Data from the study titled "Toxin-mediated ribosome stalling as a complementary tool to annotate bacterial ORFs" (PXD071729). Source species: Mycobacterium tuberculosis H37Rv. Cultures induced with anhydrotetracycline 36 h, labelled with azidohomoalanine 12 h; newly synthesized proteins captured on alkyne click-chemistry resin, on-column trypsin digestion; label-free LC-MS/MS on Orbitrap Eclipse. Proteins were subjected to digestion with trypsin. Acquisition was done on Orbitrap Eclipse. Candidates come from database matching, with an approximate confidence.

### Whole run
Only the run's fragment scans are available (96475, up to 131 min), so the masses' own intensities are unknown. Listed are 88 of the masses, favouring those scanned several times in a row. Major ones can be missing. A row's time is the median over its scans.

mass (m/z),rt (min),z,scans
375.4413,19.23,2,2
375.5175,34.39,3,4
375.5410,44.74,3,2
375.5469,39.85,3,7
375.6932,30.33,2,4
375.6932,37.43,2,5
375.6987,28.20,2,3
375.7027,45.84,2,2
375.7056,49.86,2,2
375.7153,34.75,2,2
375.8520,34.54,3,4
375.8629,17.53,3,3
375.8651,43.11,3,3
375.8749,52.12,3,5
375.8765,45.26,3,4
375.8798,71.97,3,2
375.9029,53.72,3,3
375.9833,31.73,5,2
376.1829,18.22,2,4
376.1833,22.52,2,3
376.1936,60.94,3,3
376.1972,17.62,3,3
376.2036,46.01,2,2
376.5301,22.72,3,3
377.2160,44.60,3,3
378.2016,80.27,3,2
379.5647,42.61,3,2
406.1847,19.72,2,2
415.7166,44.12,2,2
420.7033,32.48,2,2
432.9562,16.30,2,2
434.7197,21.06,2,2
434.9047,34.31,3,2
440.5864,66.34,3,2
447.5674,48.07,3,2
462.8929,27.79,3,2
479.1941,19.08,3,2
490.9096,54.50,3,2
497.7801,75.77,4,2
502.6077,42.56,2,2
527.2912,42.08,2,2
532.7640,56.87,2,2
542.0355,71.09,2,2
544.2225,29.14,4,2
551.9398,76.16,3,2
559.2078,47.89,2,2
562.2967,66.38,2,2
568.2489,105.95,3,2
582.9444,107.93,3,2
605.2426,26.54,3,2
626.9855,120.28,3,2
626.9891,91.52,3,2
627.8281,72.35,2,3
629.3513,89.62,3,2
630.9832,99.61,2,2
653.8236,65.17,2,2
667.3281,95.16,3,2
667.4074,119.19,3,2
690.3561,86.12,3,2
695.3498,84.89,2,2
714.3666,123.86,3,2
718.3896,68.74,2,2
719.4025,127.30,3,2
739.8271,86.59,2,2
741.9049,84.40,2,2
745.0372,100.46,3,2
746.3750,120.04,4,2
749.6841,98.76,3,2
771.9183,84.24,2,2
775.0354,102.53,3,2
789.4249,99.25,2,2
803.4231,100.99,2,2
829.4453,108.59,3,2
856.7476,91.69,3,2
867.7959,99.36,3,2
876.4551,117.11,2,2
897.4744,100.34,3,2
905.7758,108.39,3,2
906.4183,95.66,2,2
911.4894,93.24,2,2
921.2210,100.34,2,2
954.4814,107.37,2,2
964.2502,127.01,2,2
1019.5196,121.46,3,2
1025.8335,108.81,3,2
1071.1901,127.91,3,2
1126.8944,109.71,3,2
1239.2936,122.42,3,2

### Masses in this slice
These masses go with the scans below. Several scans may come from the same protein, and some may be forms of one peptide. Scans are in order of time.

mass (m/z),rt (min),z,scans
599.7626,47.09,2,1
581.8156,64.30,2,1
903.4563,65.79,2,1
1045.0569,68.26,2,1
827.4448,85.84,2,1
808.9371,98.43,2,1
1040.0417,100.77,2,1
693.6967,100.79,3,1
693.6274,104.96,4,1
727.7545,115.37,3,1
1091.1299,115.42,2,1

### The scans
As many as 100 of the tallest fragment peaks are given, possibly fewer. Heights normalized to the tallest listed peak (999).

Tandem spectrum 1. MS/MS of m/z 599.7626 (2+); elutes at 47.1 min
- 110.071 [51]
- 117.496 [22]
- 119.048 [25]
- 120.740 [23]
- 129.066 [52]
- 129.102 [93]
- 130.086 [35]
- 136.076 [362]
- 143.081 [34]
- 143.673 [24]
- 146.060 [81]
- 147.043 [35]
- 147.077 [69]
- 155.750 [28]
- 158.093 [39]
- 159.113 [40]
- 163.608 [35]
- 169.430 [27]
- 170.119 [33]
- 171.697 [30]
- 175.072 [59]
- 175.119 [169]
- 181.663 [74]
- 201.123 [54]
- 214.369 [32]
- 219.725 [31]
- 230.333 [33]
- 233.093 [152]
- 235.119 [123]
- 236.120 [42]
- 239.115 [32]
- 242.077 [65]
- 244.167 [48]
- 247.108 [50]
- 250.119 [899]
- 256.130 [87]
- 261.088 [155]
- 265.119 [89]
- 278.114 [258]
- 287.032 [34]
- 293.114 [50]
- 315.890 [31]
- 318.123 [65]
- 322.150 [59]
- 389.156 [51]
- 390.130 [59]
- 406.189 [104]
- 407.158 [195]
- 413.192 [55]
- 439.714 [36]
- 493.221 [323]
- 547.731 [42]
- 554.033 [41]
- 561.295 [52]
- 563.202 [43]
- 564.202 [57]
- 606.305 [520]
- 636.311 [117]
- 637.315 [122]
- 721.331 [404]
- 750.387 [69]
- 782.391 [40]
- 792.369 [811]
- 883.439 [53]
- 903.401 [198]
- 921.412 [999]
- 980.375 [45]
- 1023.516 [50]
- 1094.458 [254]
Match: NYEADLSAC(cam)R - 0.99
Peak identities:
y8 921.412
a2 250.119
y7 792.369
y5 606.305
y6 721.331
immonium Y 136.076
y4 493.221
b2 278.114
y8-H2O 903.401
b3 407.158
y1 175.119
b2-NH3 261.088
y3 406.189
int(YE-CO) 265.119
y2-NH3 318.123
b3-NH3 390.130
int(LS) 201.123
int(YE) 293.114
y1-NH3 158.093

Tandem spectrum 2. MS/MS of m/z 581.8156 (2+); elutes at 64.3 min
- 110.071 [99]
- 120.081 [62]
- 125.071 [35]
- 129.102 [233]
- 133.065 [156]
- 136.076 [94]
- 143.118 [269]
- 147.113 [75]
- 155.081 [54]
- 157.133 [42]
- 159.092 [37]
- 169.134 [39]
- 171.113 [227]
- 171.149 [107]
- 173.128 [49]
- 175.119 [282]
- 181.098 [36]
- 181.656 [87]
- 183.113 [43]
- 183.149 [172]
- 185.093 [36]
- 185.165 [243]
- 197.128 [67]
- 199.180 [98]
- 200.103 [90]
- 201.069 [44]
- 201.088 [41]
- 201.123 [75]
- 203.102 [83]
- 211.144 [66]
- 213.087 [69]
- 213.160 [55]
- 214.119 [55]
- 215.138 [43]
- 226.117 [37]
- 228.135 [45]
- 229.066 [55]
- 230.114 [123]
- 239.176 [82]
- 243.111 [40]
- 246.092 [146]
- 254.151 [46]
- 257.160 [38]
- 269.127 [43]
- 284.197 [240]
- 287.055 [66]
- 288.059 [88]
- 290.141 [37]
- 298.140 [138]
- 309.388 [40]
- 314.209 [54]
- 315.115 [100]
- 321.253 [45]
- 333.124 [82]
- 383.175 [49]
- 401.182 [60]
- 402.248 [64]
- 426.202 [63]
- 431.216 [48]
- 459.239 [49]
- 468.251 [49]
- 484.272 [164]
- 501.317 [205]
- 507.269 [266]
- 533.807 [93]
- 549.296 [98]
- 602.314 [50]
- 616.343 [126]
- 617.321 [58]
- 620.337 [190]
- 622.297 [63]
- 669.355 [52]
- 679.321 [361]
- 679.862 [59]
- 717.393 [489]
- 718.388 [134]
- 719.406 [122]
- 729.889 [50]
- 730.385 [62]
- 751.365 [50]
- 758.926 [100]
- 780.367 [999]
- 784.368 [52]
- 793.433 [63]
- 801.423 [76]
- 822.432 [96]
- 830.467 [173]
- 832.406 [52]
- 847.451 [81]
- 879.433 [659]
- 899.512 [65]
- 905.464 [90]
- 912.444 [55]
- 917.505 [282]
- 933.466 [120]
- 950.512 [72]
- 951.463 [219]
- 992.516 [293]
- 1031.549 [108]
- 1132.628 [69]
Match: AVIVTGDFNAR - 0.99
Peak identities:
y7 780.367
y8 879.433
y6 679.321
y9 992.516
y1 175.119
a2 143.118
y4 507.269
b3 284.197
b2 171.113
y5 622.297
immonium F 120.081
int(IVT) 314.209
y8-H2O(2+) 431.216
Another precursor seems to contribute: MNSITDVGGIR (2+, m/z 581.80): b2 246.092, b3 333.124, y4 402.248, y5 501.317, y6 616.343, y7 717.393, y9 917.505, y10 1031.549

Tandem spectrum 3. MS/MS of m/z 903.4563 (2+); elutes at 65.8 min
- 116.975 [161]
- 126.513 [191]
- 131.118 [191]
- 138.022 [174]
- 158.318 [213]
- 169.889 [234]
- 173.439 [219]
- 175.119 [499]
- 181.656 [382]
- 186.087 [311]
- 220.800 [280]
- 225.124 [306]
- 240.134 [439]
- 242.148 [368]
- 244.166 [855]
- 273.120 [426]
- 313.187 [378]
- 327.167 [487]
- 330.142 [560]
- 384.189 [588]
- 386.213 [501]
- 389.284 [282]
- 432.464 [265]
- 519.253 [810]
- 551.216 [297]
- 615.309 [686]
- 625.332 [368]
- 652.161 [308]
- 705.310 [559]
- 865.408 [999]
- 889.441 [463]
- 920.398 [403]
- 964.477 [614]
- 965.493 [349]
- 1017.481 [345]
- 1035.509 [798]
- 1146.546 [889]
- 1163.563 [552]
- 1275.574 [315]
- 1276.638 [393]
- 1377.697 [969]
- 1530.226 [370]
Match: SGQGVTLQAVSYGNEAPK - 0.99
Peak identities:
y8 865.408
y13 1377.697
y11-NH3 1146.546
y2 244.166
y10 1035.509
y6 615.309
y9 964.477
b4 330.142
y11 1163.563
b3 273.120
y12 1276.638
int(LQA) 313.187
b7-H2O 625.332
int(LQ) 242.148
y10-H2O 1017.481
int(GQ) 186.087

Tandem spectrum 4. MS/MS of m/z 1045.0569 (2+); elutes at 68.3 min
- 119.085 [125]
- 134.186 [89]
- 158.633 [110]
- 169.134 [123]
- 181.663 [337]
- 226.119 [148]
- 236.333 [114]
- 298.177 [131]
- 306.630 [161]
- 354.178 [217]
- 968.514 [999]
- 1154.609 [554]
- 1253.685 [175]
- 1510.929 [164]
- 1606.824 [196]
Match: TPVANPQQVSVPEGGTVGPVR - 0.90
Peak identities:
y10 968.514
y12 1154.609
int(PQQ) 354.178
y16 1606.824
y13 1253.685
int(PQ) 226.119
b3 298.177

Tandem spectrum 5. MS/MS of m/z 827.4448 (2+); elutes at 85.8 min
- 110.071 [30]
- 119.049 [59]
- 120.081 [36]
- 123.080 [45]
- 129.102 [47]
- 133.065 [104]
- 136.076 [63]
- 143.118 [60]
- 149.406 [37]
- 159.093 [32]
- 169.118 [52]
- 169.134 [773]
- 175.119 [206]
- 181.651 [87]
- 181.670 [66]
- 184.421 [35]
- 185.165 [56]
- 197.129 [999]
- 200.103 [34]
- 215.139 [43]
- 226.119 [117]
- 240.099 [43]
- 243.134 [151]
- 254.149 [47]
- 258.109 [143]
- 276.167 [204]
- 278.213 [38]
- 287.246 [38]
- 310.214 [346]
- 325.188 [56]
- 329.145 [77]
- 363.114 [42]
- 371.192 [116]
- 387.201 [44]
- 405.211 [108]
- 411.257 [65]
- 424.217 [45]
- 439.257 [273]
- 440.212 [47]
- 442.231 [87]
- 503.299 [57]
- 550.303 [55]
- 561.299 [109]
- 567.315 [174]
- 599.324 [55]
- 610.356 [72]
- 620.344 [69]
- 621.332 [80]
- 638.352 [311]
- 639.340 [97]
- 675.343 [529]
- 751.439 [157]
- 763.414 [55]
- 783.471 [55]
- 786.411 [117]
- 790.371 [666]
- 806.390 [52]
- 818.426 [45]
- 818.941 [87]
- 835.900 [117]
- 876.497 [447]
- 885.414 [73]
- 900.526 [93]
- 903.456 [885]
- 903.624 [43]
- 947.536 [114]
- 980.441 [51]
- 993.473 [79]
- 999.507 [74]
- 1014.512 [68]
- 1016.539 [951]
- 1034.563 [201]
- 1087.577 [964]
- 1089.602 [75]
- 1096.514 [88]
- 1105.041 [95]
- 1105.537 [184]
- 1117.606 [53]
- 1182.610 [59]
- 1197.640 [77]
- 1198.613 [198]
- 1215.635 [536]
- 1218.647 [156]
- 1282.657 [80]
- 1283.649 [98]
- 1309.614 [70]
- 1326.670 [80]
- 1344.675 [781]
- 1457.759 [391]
Match: PVIEQALLDNGVETR - 0.99
Peak identities:
b2 197.129
y10 1087.577
y9 1016.539
y8 903.456
y12 1344.675
a2 169.134
y7 790.371
y11 1215.635
y6 675.343
y13 1457.759
b3 310.214
b6 638.352
b4 439.257
y1 175.119
y2 276.167
y11-NH3 1198.613
b5 567.315
b7 751.439
int(IE) 243.134
int(EQ) 258.109
int(IEQ) 371.192
y5 561.299
y3 405.211
int(IEQA) 442.231
y12-H2O 1326.670
int(EQA) 329.145
y9-NH3 999.507
a6 610.356
b6-H2O 620.344
y3-H2O 387.201
int(IE-CO) 215.139
int(EQ-H2O) 240.099
int(QA) 200.103

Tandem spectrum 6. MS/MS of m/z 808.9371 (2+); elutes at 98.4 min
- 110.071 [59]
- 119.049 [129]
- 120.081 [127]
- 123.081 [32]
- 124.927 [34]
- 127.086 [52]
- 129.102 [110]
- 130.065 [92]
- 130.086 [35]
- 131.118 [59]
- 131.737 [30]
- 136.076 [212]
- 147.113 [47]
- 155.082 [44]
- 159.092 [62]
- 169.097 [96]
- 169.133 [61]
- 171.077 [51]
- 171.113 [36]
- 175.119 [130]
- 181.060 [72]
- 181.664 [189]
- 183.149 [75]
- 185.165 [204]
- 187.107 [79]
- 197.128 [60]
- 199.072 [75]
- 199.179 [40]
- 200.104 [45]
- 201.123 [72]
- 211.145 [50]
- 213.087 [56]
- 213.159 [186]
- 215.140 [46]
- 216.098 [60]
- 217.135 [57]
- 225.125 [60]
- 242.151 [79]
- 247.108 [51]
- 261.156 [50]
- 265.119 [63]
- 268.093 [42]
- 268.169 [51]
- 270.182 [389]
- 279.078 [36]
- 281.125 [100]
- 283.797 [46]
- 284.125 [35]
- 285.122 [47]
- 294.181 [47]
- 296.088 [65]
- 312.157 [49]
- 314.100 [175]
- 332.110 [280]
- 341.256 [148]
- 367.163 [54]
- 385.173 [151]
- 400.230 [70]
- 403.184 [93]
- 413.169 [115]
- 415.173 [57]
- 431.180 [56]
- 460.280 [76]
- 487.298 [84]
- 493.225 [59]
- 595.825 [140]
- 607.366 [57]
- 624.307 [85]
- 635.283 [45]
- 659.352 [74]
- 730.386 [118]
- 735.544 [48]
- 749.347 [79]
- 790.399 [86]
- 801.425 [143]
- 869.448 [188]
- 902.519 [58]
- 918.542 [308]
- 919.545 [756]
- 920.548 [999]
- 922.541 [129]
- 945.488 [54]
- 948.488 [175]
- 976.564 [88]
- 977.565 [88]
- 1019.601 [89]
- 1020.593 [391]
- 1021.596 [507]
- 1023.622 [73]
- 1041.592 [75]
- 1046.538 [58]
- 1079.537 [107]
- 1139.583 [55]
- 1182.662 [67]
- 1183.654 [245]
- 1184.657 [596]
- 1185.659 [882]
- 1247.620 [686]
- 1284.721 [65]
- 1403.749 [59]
Match: VIGVPAMFAAGDVAAAR selected as M+1 - 0.99
Peak identities:
y13 1247.620
b3 270.182
a2 185.165
b2 213.159
y10 948.488
y9 801.425
y1 175.119
immonium F 120.081
y8 730.386
y11 1079.537
y13(2+) 624.307
y5 487.298
y7 659.352

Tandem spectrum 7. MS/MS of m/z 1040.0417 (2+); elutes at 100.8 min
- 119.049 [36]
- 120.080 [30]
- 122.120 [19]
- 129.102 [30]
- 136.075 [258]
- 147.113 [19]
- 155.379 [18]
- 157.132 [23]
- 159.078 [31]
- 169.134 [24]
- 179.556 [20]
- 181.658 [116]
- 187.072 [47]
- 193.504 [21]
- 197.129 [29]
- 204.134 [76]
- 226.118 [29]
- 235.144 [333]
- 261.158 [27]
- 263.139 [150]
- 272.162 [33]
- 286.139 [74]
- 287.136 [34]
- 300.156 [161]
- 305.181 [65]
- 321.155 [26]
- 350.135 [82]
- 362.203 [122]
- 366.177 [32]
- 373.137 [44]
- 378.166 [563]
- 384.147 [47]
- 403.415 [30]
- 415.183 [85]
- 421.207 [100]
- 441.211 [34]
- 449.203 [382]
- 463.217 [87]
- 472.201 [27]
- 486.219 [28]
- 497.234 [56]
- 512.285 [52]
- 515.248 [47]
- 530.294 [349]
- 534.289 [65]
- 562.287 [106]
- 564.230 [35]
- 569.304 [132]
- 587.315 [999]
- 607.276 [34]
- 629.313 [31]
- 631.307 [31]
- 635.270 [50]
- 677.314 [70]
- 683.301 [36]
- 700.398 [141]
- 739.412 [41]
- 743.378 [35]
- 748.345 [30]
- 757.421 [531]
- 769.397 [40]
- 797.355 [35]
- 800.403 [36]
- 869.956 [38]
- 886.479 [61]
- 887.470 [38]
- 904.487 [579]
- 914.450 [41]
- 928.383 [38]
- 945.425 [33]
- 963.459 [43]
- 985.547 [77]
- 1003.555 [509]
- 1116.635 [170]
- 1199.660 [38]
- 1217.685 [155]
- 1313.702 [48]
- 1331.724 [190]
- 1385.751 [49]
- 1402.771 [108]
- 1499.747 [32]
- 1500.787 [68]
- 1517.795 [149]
Match: YVDAIDANTIVFGIGPAGTGK - 0.99
Peak identities:
y7 587.315
y10 904.487
b3 378.166
y9 757.421
y11 1003.555
b4 449.203
y6 530.294
a2 235.144
immonium Y 136.075
y14 1331.724
y12 1116.635
int(DAI) 300.156
y13 1217.685
b2 263.139
y16 1517.795
y8 700.398
y7-H2O 569.304
y4 362.203
y15 1402.771
b5 562.287
a4 421.207
int(DAID) 415.183
y11-H2O 985.547
y2 204.134
int(VDA) 286.139
b6 677.314
a5 534.289
y3 305.181
y10-H2O 886.479
y6-H2O 512.285
y15-NH3 1385.751
int(DA) 187.072
y9-H2O 739.412
y10-NH3 887.470
int(ANT) 287.136
b9-H2O 945.425
int(GT) 159.078
y1-H2O 129.102
b7 748.345
immonium F 120.080
int(GPA) 226.118
y1 147.113

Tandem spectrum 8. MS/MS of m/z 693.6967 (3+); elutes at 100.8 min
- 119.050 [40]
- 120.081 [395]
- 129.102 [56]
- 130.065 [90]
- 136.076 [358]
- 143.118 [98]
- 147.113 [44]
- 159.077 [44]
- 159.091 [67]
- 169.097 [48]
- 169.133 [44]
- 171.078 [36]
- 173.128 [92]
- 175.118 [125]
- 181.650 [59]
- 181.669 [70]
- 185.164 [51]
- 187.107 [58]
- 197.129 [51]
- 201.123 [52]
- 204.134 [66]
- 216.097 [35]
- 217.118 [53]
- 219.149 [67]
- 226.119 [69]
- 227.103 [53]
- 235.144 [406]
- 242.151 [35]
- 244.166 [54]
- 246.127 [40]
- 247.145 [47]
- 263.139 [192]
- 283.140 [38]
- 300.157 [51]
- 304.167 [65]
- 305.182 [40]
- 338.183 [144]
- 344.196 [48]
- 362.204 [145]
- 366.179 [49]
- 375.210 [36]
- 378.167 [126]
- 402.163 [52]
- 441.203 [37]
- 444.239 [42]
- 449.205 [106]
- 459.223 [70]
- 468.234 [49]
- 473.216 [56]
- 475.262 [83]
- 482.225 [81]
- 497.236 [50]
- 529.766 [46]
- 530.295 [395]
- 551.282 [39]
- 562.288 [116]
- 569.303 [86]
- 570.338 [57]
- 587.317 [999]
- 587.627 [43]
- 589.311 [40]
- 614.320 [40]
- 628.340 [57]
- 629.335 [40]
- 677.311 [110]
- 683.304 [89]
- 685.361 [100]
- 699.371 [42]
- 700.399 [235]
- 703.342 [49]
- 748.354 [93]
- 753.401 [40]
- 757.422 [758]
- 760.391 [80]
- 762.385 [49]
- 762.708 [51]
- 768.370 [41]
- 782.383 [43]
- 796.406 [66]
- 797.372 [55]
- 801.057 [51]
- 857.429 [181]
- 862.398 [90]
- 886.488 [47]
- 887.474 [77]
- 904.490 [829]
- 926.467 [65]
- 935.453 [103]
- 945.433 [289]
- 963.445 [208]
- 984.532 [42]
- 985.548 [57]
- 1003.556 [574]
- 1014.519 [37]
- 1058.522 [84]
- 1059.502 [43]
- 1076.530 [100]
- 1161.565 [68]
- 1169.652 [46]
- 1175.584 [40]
Same neutral mass as scan 7, at another charge and at about the same time. The peaks in common include scan 7's y3, y4, y6, y7, y8, y9, y10 and y11.
Match: YVDAIDANTIVFGIGPAGTGK - 0.99
Peak identities:
y7 587.317
y10 904.490
y9 757.422
y11 1003.556
a2 235.144
y6 530.295
immonium F 120.081
immonium Y 136.076
b9-H2O 945.433
y8 700.399
b9 963.445
b2 263.139
y4 362.204
b3 378.167
b5 562.288
b6 677.311
b4 449.205
a9 935.453
b10 1076.530
b7 748.354
b8 862.398
y7-H2O 569.303
b10-H2O 1058.522
y10-NH3 887.474
int(GPA) 226.119
int(VF-CO) 219.149
y2 204.134
int(VFG) 304.167
y2-NH3 187.107
y11-H2O 985.548
y1-H2O 129.102
int(DANT) 402.163
int(DAI) 300.157
y4-H2O 344.196
int(PA) 169.097
y10-H2O 886.488
int(VF) 247.145
y1 147.113
int(GT) 159.077
b10-NH3 1059.502
y10-NH3(2+) 444.239
b11 1175.584
y3 305.182
int(GPAG) 283.140
int(NT) 216.097

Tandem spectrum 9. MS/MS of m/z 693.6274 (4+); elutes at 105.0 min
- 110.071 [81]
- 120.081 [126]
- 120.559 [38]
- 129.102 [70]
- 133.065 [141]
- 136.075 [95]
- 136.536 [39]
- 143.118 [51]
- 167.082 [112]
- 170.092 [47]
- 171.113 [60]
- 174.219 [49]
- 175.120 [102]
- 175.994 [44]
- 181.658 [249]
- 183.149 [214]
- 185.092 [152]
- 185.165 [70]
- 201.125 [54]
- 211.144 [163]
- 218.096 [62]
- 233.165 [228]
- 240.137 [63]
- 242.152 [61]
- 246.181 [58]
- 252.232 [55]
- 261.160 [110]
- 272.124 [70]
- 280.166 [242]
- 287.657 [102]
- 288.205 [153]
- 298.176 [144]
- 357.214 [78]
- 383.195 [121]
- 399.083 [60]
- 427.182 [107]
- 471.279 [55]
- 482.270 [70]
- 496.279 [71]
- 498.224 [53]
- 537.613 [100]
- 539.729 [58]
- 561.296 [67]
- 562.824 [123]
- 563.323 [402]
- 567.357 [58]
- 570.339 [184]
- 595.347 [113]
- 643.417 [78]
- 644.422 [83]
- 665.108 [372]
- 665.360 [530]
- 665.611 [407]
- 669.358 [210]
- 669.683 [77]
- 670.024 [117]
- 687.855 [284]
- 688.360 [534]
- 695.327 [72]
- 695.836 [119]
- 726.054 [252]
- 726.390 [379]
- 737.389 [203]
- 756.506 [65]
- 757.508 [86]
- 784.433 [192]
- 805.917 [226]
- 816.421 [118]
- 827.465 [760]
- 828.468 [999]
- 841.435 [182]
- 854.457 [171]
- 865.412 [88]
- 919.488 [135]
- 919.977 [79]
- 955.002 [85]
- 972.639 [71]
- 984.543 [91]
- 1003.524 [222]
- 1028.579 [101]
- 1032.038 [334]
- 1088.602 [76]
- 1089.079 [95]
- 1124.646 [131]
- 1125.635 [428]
Match: IPLGDVLGPAGVAHVTAEVTAIDADGRR selected as M+1 - 0.99
Peak identities:
y21(3+) 688.360
y27(4+)+i 665.360
y27(4+)+2i 665.611
y22(3+)+i 726.390
y27(4+) 665.108
y21(2+) 1032.038
y13(2+) 687.855
y22(3+) 726.054
y15(2+) 805.917
y20(2+) 1003.524
a2 183.149
y20(3+) 669.358
y14(2+) 737.389
y16(2+) 841.435
b2 211.144
y18(2+) 919.488
int(PLGD) 383.195
y25(3+) 816.421
b6 595.347
y5(2+) 287.657
y1 175.120
y15(3+) 537.613
y19(2+) 955.002
immonium H 110.071
b5 496.279
int(GDV) 272.124
y16(3+) 561.296

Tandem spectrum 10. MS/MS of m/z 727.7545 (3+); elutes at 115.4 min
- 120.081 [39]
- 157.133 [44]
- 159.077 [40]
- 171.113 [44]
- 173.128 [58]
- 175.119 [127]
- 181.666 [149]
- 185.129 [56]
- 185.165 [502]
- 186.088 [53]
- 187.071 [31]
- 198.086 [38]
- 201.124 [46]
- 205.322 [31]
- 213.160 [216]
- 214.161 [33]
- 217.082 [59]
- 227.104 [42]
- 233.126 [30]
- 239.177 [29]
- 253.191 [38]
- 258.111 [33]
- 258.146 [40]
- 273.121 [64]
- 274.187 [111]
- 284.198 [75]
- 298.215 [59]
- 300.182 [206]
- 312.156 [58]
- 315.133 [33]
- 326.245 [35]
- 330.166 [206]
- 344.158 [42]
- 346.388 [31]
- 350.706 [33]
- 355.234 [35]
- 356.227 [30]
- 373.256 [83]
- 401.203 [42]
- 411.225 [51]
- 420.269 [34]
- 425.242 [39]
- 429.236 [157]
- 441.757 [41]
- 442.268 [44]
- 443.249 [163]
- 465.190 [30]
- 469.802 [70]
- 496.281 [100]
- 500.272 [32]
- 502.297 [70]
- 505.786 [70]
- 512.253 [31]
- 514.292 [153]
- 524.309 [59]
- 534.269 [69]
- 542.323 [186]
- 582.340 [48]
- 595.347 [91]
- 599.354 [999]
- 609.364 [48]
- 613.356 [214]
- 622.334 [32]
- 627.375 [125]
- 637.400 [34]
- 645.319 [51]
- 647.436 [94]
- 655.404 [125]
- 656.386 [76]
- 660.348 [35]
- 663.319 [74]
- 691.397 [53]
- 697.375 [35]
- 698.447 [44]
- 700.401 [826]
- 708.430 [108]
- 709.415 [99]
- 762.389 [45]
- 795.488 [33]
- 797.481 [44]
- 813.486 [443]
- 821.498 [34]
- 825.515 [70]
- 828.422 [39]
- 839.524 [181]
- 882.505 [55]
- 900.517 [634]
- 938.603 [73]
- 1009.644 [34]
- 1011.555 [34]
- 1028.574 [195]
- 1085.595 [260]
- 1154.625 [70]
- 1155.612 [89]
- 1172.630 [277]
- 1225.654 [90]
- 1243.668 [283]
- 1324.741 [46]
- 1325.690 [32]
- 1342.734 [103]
Match: VISELIAIVASGQSLTPEVVR - 0.99
Peak identities:
y5 599.354
y6 700.401
y8 900.517
a2 185.165
y7 813.486
y12 1243.668
y11 1172.630
y10 1085.595
b2 213.160
y5(2+) 300.182
int(ISE) 330.166
y9 1028.574
b5 542.323
b8 839.524
int(ISEL) 443.249
b4 429.236
y1 175.119
b6 655.404
y2 274.187
b7-H2O 708.430
y13 1342.734
y12-H2O 1225.654
y11-NH3 1155.612
y3 373.256
int(AIV) 284.198
b9 938.603
y9-H2O(2+) 505.786
y11-H2O 1154.625
y4 502.297
int(SGQ) 273.121
b5-H2O 524.309
int(SE) 217.082
int(LIA) 298.215
int(ISE-H2O) 312.156
int(IS-CO) 173.128
int(IA) 185.129
y8-H2O 882.505
int(GQ) 186.088
b4-H2O 411.225
y13-H2O 1324.741
int(IS) 201.124
int(IA-CO) 157.133
int(VA) 171.113
int(ASGQ) 344.158
int(PE) 227.104
y8-H2O(2+) 441.757
int(VAS) 258.146
int(AS) 159.077
int(PEVV) 425.242
int(AIVA) 355.234
b6-H2O 637.400
y9-NH3 1011.555
b10 1009.644
y6(2+) 350.706
y12(2+) 622.334
y3-NH3 356.227

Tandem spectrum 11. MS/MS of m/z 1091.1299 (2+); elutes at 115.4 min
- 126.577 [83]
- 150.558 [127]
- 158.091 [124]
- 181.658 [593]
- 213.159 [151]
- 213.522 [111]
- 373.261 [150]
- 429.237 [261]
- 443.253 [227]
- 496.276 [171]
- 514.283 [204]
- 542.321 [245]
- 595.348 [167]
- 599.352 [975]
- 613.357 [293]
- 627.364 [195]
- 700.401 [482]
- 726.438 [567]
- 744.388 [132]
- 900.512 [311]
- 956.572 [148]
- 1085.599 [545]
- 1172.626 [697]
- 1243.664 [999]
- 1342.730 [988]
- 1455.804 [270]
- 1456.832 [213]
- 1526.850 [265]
Same neutral mass as scan 10, at another charge and at about the same time. Recurring here: that scan's y3, y5, y6, y8, y10, y11, y12 and y13.
Match: VISELIAIVASGQSLTPEVVR - 0.99
Peak identities:
y12 1243.664
y13 1342.730
y5 599.352
y11 1172.626
b7 726.438
y10 1085.599
y6 700.401
y8 900.512
y14 1455.804
y15 1526.850
b4 429.237
b5 542.321
int(ISEL) 443.253
b2 213.159
y3 373.261
y1-NH3 158.091

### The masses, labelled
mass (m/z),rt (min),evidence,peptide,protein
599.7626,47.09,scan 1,NYEADLSAC(cam)R,Rv1812c (or a close relative)
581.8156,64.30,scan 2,AVIVTGDFNAR,spmT
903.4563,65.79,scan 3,SGQGVTLQAVSYGNEAPK,spmT
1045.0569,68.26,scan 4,TPVANPQQVSVPEGGTVGPVR,spmT
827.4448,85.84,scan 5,PVIEQALLDNGVETR,Rv1812c (or a close relative)
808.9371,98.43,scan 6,VIGVPAMFAAGDVAAAR selected as M+1,Rv1812c (or a close relative)
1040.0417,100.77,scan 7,YVDAIDANTIVFGIGPAGTGK,Rv2368c
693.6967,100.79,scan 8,YVDAIDANTIVFGIGPAGTGK,Rv2368c
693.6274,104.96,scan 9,IPLGDVLGPAGVAHVTAEVTAIDADGRR selected as M+1,Rv1812c (or a close relative)
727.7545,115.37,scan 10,VISELIAIVASGQSLTPEVVR,Rv2368c
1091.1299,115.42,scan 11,VISELIAIVASGQSLTPEVVR,Rv2368c

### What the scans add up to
- Scans 1, 5, 6 and 9: 4 peptides of NADH dehydrogenase-like protein Rv1812c (Rv1812c, P9WJJ1). These scans cover residues 51-88, 206-220 and 279-295 of its 400 residues. Each could also come from a close relative.
- Scans 2, 3 and 4: 3 peptides of Sphingomyelinase (spmT, P9WKQ1). These scans cover residues 106-126, 381-391 and 444-461 of its 490 residues.
- Scans 7, 8, 10 and 11: 2 peptides of PhoH-like protein (Rv2368c, P9WIA3). These scans cover residues 76-96 and 136-156 of its 352 residues.